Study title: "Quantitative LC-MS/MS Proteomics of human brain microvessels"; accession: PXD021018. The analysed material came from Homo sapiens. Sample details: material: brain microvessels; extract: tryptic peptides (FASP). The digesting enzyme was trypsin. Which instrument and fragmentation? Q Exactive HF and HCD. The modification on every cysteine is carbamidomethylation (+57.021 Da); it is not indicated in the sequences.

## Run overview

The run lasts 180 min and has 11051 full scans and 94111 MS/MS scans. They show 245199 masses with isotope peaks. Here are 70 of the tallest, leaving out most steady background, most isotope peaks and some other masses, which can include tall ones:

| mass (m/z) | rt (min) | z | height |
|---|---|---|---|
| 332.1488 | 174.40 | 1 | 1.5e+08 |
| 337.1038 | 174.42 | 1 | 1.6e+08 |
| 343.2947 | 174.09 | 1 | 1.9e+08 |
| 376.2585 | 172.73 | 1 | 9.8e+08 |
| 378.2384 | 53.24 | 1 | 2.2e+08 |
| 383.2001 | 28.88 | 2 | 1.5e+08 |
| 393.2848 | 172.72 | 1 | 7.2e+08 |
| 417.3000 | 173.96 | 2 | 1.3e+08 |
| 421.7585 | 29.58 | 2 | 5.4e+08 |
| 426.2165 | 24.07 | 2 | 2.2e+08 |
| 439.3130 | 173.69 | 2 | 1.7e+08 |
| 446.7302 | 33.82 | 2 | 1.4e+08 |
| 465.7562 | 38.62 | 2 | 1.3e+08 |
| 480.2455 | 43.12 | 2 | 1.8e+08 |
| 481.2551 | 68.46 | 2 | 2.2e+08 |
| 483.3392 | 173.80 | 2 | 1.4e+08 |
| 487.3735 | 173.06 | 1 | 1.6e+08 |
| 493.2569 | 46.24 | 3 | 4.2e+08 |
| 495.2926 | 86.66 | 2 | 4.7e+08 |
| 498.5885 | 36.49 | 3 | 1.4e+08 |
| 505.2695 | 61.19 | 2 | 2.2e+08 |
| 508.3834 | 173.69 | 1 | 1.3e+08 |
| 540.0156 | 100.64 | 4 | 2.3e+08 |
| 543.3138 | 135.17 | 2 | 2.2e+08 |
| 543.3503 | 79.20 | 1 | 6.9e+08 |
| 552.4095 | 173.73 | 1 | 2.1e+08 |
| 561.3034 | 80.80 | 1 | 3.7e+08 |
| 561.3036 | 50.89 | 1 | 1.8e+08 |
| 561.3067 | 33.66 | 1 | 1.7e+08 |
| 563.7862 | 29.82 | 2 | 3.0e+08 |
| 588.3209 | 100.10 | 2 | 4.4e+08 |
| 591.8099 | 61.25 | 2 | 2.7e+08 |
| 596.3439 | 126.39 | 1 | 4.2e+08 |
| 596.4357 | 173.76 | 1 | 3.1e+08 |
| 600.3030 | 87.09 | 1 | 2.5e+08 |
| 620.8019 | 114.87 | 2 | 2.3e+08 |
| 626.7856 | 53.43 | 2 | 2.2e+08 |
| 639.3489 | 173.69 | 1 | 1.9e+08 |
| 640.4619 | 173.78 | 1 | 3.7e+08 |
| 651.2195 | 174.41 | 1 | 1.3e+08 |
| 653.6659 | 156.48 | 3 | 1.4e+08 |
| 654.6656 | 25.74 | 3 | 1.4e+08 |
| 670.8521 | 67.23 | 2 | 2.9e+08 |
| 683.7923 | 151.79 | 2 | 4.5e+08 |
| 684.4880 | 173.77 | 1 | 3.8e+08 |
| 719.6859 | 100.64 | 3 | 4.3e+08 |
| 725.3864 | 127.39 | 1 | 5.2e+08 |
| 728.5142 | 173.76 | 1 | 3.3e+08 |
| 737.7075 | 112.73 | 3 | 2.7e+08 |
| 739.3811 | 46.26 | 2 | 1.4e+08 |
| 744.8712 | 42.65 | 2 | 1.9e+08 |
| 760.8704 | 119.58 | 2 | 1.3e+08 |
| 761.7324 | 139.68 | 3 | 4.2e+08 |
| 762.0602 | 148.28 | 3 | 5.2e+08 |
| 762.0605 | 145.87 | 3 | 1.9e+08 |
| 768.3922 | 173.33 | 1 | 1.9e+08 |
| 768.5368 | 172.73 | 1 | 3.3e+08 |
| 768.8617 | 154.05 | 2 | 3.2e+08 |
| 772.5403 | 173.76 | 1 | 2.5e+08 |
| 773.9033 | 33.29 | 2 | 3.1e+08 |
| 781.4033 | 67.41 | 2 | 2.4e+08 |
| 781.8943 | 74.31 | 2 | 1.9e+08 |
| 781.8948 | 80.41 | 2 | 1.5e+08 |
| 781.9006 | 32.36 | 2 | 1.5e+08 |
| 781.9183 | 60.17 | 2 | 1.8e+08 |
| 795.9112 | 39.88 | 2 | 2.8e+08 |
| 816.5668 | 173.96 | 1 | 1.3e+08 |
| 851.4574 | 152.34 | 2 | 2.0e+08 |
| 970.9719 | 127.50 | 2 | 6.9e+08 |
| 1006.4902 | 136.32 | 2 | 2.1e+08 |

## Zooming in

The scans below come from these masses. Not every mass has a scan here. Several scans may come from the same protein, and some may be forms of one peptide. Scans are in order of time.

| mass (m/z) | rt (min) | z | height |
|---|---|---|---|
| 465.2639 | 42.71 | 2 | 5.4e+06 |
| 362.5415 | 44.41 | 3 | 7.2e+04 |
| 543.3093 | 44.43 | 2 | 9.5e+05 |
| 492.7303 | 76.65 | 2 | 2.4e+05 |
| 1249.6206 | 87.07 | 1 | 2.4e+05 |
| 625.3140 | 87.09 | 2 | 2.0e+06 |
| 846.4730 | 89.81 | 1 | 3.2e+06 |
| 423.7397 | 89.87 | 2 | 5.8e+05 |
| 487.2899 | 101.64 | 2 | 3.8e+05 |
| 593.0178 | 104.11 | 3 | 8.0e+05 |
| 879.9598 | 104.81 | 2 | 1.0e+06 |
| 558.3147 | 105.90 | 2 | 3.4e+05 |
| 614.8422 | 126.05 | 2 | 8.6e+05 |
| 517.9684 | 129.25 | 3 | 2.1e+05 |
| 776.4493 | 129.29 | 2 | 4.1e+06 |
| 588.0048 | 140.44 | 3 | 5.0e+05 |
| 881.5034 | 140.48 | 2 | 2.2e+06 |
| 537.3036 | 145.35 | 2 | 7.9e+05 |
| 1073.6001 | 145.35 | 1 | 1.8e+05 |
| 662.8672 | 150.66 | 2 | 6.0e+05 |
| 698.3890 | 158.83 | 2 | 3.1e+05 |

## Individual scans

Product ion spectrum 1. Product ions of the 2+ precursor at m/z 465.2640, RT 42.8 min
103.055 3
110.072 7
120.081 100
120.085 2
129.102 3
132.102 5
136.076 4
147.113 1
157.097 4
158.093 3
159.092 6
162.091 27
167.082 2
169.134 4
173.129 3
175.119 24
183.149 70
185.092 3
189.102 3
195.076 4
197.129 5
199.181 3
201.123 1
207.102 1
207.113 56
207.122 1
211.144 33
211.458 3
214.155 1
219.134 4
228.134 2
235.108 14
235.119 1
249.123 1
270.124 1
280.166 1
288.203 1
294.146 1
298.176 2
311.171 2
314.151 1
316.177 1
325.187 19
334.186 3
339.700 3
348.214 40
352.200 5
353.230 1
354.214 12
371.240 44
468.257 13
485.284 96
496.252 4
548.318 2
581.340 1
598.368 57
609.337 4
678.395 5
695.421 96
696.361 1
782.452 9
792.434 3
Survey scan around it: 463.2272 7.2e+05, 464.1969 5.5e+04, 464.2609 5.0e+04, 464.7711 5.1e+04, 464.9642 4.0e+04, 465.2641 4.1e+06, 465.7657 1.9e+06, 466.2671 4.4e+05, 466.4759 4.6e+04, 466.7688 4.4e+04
Interpretation: FSPLNPVR (99%)
Peaks accounted for: y1 175.12, y3 371.24, y4 485.28, y5 598.37, y6 695.42, y6²⁺ 348.21, y7 782.45, b2 235.11, y1-NH3 158.09, y3-H2O 353.23, y3-NH3 354.21, y4-NH3 468.26, y5-NH3 581.34, y6-NH3 678.40, y6-NH3²⁺ 339.70, b3-H2O 314.15, a2 207.11, SP-CO internal 157.10, SP-H2O internal 167.08, PV-CO internal 169.13, PL-CO internal 183.15, SP internal 185.09, PV internal 197.13, PL internal 211.14, LN internal 228.13, SPL-H2O internal 280.17, SPL internal 298.18, NPV internal 311.17, PLN internal 325.19, Imm-F 120.08

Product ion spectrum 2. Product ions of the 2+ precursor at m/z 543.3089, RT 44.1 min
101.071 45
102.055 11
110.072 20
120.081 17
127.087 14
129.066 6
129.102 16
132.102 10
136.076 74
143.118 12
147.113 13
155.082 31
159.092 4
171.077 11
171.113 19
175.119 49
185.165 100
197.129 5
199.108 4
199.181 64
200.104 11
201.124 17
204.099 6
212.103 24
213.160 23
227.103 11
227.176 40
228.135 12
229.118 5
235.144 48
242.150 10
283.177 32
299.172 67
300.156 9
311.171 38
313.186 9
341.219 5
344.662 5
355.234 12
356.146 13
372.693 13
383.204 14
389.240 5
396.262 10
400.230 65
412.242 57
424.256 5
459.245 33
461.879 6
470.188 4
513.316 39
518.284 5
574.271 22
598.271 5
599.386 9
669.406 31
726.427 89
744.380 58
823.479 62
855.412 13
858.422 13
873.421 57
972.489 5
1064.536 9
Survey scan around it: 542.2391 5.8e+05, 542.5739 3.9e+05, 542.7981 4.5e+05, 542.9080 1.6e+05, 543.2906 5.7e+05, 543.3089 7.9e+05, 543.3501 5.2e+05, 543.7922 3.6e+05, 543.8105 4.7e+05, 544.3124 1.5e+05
Interpretation: VYPGGVLPGAR (99%)
Peaks accounted for: y1 175.12, y4 400.23, y5 513.32, y7 669.41, y8 726.43, y9 823.48, y9²⁺ 412.24, y4-NH3 383.20, a2 235.14, PGG internal 212.10, PGGV internal 311.17, PGGVL internal 424.26, Imm-Y 136.08

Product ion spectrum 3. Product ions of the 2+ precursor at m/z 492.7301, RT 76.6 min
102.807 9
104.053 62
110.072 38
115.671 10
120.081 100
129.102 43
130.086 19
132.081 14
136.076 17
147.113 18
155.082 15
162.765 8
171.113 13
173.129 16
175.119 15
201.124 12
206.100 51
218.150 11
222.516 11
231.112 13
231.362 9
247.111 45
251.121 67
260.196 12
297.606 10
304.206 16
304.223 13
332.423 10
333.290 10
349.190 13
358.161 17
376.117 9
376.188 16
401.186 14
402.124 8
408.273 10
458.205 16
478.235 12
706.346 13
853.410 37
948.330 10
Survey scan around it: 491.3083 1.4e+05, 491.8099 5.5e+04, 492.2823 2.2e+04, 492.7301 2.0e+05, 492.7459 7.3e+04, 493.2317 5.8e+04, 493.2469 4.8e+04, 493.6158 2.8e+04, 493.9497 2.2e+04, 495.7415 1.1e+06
Interpretation: MFLDEMAK (99%)
Peaks accounted for: y1 147.11, y2 218.15, y3 349.19, y4 478.24, y6 706.35, y7 853.41, y1-H2O 129.10, y1-NH3 130.09, y2-NH3 201.12, a2 251.12, LDE internal 358.16, DEM internal 376.12, FLD internal 376.19, Imm-M 104.05, Imm-F 120.08

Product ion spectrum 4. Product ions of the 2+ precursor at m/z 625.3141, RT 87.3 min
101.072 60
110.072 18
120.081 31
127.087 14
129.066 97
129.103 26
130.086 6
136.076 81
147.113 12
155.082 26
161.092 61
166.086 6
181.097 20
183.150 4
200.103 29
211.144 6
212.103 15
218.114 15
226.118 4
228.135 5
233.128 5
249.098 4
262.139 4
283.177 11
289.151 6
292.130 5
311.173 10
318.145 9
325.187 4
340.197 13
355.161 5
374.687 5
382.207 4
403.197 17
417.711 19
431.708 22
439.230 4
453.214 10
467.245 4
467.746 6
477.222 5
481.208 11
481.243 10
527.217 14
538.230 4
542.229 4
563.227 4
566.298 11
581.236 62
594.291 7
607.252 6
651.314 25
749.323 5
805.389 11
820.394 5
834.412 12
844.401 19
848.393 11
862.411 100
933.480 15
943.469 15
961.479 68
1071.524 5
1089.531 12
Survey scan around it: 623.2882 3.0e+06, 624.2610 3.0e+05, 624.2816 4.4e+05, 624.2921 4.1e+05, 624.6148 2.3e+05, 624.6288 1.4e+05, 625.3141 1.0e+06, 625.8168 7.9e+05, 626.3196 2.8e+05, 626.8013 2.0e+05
Interpretation: LPYGYGPGGVAGAA (99%)
Peaks accounted for: y2 161.09, y3 218.11, y4 289.15, b2 211.14, b5 594.29, b6 651.31, b8 805.39, b9 862.41, b10 961.48, b12 1089.53, y3-H2O 200.10, b9-H2O 844.40, b10-H2O 943.47, b12-H2O 1071.52, a2 183.15, a5 566.30, a9 834.41, a10 933.48, GPG internal 212.10, GVA internal 228.14, PGGV internal 311.17, PYG internal 318.15, PGGVA internal 382.21, PGGVAG internal 439.23, PYGY internal 481.21, PYGYG internal 538.23, Imm-Y 136.08

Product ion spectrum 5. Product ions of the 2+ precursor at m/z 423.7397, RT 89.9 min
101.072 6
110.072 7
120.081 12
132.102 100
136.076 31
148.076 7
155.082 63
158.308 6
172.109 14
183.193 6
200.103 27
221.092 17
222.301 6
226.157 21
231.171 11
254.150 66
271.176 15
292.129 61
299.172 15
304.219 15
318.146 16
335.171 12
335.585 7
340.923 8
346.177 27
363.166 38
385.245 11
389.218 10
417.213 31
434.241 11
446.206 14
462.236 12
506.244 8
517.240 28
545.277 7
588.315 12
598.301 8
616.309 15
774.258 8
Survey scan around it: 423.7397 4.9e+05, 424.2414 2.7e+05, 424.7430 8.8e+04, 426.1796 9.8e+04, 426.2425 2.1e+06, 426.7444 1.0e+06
Interpretation: YGAAVPGVL (99%)
Peaks accounted for: y1 132.10, y2 231.17, y4 385.25, b2 221.09, b3 292.13, b4 363.17, b5 462.24, b7 616.31, b7-H2O 598.30, a4 335.17, a5 434.24, a7 588.32, GAA internal 200.10, VPG internal 254.15, GAAV internal 299.17, Imm-Y 136.08

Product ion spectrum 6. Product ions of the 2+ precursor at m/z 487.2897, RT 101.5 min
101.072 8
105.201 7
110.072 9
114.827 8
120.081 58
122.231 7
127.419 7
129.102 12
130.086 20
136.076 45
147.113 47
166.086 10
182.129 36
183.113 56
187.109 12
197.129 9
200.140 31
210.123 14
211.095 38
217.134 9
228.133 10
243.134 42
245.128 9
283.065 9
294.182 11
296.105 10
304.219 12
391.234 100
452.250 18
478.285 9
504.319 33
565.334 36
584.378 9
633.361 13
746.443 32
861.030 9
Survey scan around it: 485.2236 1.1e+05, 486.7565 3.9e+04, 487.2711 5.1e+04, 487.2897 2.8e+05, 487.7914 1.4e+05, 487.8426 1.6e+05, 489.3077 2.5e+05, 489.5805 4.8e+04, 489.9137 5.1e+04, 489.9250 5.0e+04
Interpretation: QVLELPFK (99%)
Peaks accounted for: y1 147.11, y2 294.18, y3 391.23, y4 504.32, y5 633.36, y6 746.44, b2 228.13, y1-H2O 129.10, y1-NH3 130.09, b2-H2O 210.12, b4-H2O 452.25, b5-H2O 565.33, a1 101.07, a2 200.14, prec-H2O²⁺ 478.29, PF-CO internal 217.13, LE internal 243.13, PF internal 245.13, Imm-F 120.08

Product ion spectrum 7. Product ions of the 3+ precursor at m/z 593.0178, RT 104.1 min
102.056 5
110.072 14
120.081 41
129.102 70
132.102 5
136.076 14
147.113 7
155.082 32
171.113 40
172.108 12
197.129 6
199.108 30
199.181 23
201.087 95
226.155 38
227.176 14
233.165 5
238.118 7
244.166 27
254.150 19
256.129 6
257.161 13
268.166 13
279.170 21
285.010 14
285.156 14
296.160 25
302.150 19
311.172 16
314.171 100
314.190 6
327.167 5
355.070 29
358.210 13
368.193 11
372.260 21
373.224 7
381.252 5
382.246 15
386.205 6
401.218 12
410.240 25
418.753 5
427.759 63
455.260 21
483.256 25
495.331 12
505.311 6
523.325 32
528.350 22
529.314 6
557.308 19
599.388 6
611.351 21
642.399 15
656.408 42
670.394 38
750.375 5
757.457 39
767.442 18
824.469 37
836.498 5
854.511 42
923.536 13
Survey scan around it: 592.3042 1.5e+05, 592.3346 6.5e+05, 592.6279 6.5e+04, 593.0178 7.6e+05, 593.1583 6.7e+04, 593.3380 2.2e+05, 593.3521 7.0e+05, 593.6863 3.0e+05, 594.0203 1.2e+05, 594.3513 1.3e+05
Interpretation: FPGVGVLPGVPTGAGVKPK (98%)
Peaks accounted for: y1 147.11, y2 244.17, y3 372.26, y5 528.35, y6 599.39, y7 656.41, y8 757.46, y9 854.51, y9²⁺ 427.76, b3 302.15, b4 401.22, b6 557.31, b7 670.39, b8 767.44, b9 824.47, b10 923.54, y1-H2O 129.10, y2-H2O 226.16, y9-H2O 836.50, y9-H2O²⁺ 418.75, a4 373.22, a6 529.31, a7 642.40, PTG-H2O internal 238.12, PGV internal 254.15, PTG internal 256.13, LPG internal 268.17, GAGV internal 285.16, PGVG internal 311.17, PTGA internal 327.17, GVKP internal 382.25, PGVGV internal 410.24, PTGAGV internal 483.26, PGVGVL internal 523.33, Imm-F 120.08

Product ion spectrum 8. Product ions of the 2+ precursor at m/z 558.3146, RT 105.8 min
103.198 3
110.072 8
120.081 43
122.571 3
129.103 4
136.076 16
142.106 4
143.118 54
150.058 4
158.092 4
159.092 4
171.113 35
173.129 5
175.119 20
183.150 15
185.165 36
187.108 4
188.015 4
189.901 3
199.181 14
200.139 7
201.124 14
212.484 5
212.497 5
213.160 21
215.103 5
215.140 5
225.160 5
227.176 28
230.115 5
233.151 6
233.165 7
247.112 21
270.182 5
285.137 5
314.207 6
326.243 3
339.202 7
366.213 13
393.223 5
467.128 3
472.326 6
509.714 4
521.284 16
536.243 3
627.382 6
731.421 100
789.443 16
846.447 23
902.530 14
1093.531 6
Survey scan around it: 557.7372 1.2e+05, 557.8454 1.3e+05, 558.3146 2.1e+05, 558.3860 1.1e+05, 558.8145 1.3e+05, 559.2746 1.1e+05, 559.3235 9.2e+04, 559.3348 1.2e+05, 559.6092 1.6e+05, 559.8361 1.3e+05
Interpretation: GLVDPIQFAR (99%)
Peaks accounted for: y1 175.12, y3 393.22, y4 521.28, y6 731.42, y6²⁺ 366.21, y7 846.45, b2 171.11, b3 270.18, y1-NH3 158.09, a2 143.12, LV-CO internal 185.17, VD-CO internal 187.11, LV internal 213.16, VD internal 215.10, PIQ internal 339.20, Imm-F 120.08

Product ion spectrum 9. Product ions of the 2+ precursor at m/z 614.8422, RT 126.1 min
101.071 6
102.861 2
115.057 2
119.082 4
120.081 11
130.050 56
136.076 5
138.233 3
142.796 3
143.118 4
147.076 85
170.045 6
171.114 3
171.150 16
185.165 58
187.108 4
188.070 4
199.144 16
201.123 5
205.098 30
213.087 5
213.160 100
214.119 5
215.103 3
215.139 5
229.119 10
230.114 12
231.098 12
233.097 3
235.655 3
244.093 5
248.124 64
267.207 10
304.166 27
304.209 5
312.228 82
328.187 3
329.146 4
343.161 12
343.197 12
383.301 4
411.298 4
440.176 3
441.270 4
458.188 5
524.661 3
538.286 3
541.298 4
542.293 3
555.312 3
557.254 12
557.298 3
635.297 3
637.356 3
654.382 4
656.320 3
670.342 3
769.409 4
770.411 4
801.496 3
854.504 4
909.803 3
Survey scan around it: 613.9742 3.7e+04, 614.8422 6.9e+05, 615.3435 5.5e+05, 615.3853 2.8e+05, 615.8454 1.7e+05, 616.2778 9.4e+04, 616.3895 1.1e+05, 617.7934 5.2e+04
Interpretation: LVVENVDVLTQ (99%)
Peaks accounted for: y1 147.08, y2 248.12, b2 213.16, b3 312.23, b4 441.27, b5 555.31, b6 654.38, b7 769.41, y1-NH3 130.05, y2-H2O 230.11, y2-NH3 231.10, y3-H2O 343.20, y5-H2O 557.30, y7-H2O 770.41, b5-NH3 538.29, b6-NH3 637.36, a2 185.17, VV-CO internal 171.15, VD-CO internal 187.11, VV internal 199.14, VE-CO internal 201.12, NV internal 214.12, VD internal 215.10, LT internal 215.14, VE internal 229.12, EN internal 244.09, VVE internal 328.19, NVD internal 329.15, VEN internal 343.16, ENVD internal 458.19, Imm-Q 101.07

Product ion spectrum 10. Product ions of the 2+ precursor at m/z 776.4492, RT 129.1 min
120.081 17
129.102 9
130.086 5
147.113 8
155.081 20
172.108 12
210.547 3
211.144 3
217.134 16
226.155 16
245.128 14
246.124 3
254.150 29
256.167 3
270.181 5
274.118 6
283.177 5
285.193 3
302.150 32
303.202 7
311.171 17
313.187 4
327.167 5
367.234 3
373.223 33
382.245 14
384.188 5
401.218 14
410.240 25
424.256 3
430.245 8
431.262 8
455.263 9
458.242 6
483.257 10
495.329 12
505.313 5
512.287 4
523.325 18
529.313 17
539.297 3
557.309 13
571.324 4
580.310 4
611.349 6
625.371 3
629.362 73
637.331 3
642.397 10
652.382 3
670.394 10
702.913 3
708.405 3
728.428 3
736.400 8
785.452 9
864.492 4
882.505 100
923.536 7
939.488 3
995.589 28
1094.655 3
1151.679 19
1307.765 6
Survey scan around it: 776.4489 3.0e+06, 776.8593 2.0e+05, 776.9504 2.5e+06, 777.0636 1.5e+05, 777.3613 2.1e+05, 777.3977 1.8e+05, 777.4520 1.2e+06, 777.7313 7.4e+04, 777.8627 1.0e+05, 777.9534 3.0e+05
Relative to scan 7, this peptide measures about 225.15 Da lighter. The peaks in common include that scan's b3, b4, b6, b7, b10 and y1. Moved by the same mass: that scan's y5 to 303.20 (y3 here), y7 to 431.26 (y5 here), y9 to 629.36 (y7 here).
Interpretation: FPGVGVLPGVPTGAGVK (99%)
Peaks accounted for: y1 147.11, y3 303.20, y5 431.26, y7 629.36, y8 728.43, y9 785.45, y10 882.51, y11 995.59, y12 1094.66, y13 1151.68, y15 1307.77, y16²⁺ 702.91, b2 245.13, b3 302.15, b4 401.22, b5 458.24, b6 557.31, b7 670.39, b10 923.54, y1-H2O 129.10, y1-NH3 130.09, y3-H2O 285.19, y7-H2O 611.35, y10-H2O 864.49, b6-H2O 539.30, b7-H2O 652.38, a2 217.13, a4 373.22, a5 430.25, a6 529.31, a7 642.40, PG internal 155.08, LP internal 211.14, PGV internal 254.15, VGV internal 256.17, GVL internal 270.18, PGVG internal 311.17, GVGV internal 313.19, PTGA internal 327.17, GVLP internal 367.23, PTGAG internal 384.19, PGVGV internal 410.24, PTGAGV internal 483.26, PGVGVL internal 523.33, Imm-F 120.08

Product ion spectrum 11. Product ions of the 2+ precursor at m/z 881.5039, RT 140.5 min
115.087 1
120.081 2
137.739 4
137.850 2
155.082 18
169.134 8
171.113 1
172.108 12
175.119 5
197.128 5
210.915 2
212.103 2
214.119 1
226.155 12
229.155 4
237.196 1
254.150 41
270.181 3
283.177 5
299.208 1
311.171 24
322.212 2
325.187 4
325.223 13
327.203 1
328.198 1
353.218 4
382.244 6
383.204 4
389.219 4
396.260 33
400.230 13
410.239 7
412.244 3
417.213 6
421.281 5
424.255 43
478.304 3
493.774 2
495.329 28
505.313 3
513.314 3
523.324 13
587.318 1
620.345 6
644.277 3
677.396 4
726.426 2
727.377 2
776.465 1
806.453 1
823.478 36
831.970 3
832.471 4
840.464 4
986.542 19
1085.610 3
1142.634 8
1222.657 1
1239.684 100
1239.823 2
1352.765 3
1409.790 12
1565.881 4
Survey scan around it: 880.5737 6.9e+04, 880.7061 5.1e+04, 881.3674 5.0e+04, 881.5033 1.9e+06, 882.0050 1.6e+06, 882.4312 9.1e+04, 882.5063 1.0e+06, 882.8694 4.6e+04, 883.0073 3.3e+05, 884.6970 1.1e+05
Compared with scan 2, the neutral mass is about 676.39 Da heavier. Recurring here: scan 2's y1, y4, y5, y8, y9 and y9²⁺.
Interpretation: VPGVGLPGVYPGGVLPGAR (99%)
Peaks accounted for: y1 175.12, y4 400.23, y5 513.31, y8 726.43, y9 823.48, y9²⁺ 412.24, y10 986.54, y10²⁺ 493.77, y11 1085.61, y12 1142.63, y13 1239.68, y13²⁺ 620.35, y14 1352.77, y15 1409.79, y17 1565.88, y18²⁺ 831.97, b2 197.13, b3 254.15, b4 353.22, b5 410.24, b6 523.32, b8 677.40, b9 776.47, y4-NH3 383.20, y9-NH3 806.45, y13-NH3 1222.66, b6-H2O 505.31, a2 169.13, a3 226.16, a4 325.22, a5 382.24, a6 495.33, PG internal 155.08, GL internal 171.11, PGG internal 212.10, GVG internal 214.12, VGL internal 270.18, PGVG internal 311.17, GLPG internal 325.19, GVGL internal 327.20, PGVY internal 417.21, PGVGL internal 424.26, y18²⁺+i 832.47

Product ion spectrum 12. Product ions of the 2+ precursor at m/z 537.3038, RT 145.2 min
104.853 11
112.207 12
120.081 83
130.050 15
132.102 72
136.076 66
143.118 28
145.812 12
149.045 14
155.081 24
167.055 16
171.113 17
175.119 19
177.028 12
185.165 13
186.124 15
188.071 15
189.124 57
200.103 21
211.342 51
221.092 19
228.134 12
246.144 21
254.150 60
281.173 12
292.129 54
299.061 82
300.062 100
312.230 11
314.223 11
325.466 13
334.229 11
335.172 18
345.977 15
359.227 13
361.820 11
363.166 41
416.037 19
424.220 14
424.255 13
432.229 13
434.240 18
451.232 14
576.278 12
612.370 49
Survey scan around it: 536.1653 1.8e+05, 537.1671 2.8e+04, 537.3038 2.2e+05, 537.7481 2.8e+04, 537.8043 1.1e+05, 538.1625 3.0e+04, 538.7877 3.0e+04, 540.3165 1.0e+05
Against scan 5, this peptide measures about 227.13 Da heavier. Recurring here: scan 5's b2, b3, b4 and y1. Moved by the same mass: that scan's y4 to 612.37 (y7 here).
Interpretation: YGAAVPGVLGGL (99%)
Peaks accounted for: y1 132.10, y2 189.12, y3 246.14, y4 359.23, y7 612.37, b2 221.09, b3 292.13, b4 363.17, y2-H2O 171.11, y3-H2O 228.13, a4 335.17, GAA internal 200.10, VPG internal 254.15, PGVLG internal 424.26, Imm-Y 136.08

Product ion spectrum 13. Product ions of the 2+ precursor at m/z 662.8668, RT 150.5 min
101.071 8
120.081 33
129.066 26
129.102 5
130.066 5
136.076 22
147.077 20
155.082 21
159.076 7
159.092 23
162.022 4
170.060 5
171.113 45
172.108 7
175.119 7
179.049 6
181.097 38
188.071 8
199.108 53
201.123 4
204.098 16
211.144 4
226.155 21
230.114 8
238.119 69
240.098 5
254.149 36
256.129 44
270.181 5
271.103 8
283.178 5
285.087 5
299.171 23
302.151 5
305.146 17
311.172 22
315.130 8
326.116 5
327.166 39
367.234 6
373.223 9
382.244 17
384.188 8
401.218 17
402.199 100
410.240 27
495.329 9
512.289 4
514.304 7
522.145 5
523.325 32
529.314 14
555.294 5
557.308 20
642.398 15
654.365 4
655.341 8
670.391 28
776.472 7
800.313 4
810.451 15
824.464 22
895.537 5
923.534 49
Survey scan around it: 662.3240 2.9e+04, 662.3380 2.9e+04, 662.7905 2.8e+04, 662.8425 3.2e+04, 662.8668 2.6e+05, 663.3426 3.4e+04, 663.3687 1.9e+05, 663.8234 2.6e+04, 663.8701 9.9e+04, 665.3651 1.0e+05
Compared with scan 10, the neutral mass is about 227.16 Da lighter. The peaks in common include scan 10's b3, b4, b6, b7 and b10. Shifted by that mass: that scan's y5 to 204.10 (y3 here), y7 to 402.20 (y5 here), y10 to 655.34 (y8 here).
Interpretation: FPGVGVLPGVPTGAG (99%)
Peaks accounted for: y2 147.08, y3 204.10, y4 305.15, y5 402.20, y8 655.34, b3 302.15, b4 401.22, b6 557.31, b7 670.39, b9 824.46, b10 923.53, y2-H2O 129.07, y5-H2O 384.19, a4 373.22, a6 529.31, a7 642.40, a10 895.54, TGA internal 230.11, PTG-H2O internal 238.12, PGV internal 254.15, PTG internal 256.13, GVL internal 270.18, PGVG internal 311.17, PTGA internal 327.17, GVLP internal 367.23, PGVGV internal 410.24, PGVGVL internal 523.33, Imm-F 120.08

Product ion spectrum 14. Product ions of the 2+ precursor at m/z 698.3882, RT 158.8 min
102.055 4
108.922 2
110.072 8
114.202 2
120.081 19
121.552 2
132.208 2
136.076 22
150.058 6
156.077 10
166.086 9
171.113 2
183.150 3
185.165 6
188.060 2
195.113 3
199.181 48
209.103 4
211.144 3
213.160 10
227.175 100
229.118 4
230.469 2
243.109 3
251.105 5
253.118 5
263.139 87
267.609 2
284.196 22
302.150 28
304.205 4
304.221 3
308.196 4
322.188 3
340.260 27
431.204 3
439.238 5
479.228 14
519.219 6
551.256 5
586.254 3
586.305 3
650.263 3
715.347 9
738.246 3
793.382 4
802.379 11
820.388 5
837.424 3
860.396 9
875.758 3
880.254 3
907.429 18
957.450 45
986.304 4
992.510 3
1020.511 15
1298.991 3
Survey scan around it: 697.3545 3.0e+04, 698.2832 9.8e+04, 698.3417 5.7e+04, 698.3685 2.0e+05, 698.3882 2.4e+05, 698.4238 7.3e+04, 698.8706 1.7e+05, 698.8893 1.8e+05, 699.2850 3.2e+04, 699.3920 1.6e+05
Interpretation: IIIVPPIMFESH (99%)
Peaks accounted for: y1 156.08, y2 243.11, y4 519.22, y5 650.26, y7 860.40, y8 957.45, y8²⁺ 479.23, b2 227.18, b3 340.26, a2 199.18, PI-CO internal 183.15, IV-CO internal 185.17, PP internal 195.11, PI internal 211.14, IV internal 213.16, PPI internal 308.20, PPIM internal 439.24, PPIMF internal 586.31, PPIMFE internal 715.35, Imm-E 102.06, Imm-H 110.07, Imm-F 120.08

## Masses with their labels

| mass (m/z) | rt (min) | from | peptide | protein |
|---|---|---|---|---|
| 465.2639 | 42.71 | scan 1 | FSPLNPVR | HNRNPH1 (or a close relative) |
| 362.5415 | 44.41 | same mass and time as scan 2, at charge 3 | VYPGGVLPGAR | ELN |
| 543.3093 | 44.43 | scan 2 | VYPGGVLPGAR | ELN |
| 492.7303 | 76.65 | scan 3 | MFLDEMAK | NCKAP1 |
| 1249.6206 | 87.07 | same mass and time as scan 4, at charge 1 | LPYGYGPGGVAGAA | ELN |
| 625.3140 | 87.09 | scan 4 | LPYGYGPGGVAGAA | ELN |
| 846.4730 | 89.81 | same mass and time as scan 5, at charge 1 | YGAAVPGVL | ELN |
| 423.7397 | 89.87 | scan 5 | YGAAVPGVL | ELN |
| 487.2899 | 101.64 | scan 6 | QVLELPFK | SERPINC1 |
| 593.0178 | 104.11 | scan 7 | FPGVGVLPGVPTGAGVKPK | ELN |
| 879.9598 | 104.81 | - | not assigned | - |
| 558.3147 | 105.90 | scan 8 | GLVDPIQFAR | TLN2 |
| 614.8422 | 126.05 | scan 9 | LVVENVDVLTQ | NCKAP1 |
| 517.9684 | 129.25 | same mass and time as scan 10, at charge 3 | FPGVGVLPGVPTGAGVK | ELN |
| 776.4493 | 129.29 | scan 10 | FPGVGVLPGVPTGAGVK | ELN |
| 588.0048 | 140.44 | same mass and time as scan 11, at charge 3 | VPGVGLPGVYPGGVLPGAR | ELN |
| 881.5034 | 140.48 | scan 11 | VPGVGLPGVYPGGVLPGAR | ELN |
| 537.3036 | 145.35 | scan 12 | YGAAVPGVLGGL | ELN |
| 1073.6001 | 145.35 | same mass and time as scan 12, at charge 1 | YGAAVPGVLGGL | ELN |
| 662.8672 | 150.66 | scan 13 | FPGVGVLPGVPTGAG | ELN |
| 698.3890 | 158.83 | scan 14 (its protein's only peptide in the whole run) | IIIVPPIMFESH | UGT8 (rests on one peptide) |

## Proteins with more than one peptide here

- Scans 2, 4, 5, 7, 10, 11, 12 and 13: 8 peptides of Elastin (ELN, P15502). These scans cover residues 141-178, 226-239 and 657-668 of its 786 residues.
- Scans 3 and 9: 2 peptides of Nck-associated protein 1 (NCKAP1, Q9Y2A7). These scans cover residues 601-608 and 869-879 of its 1128 residues.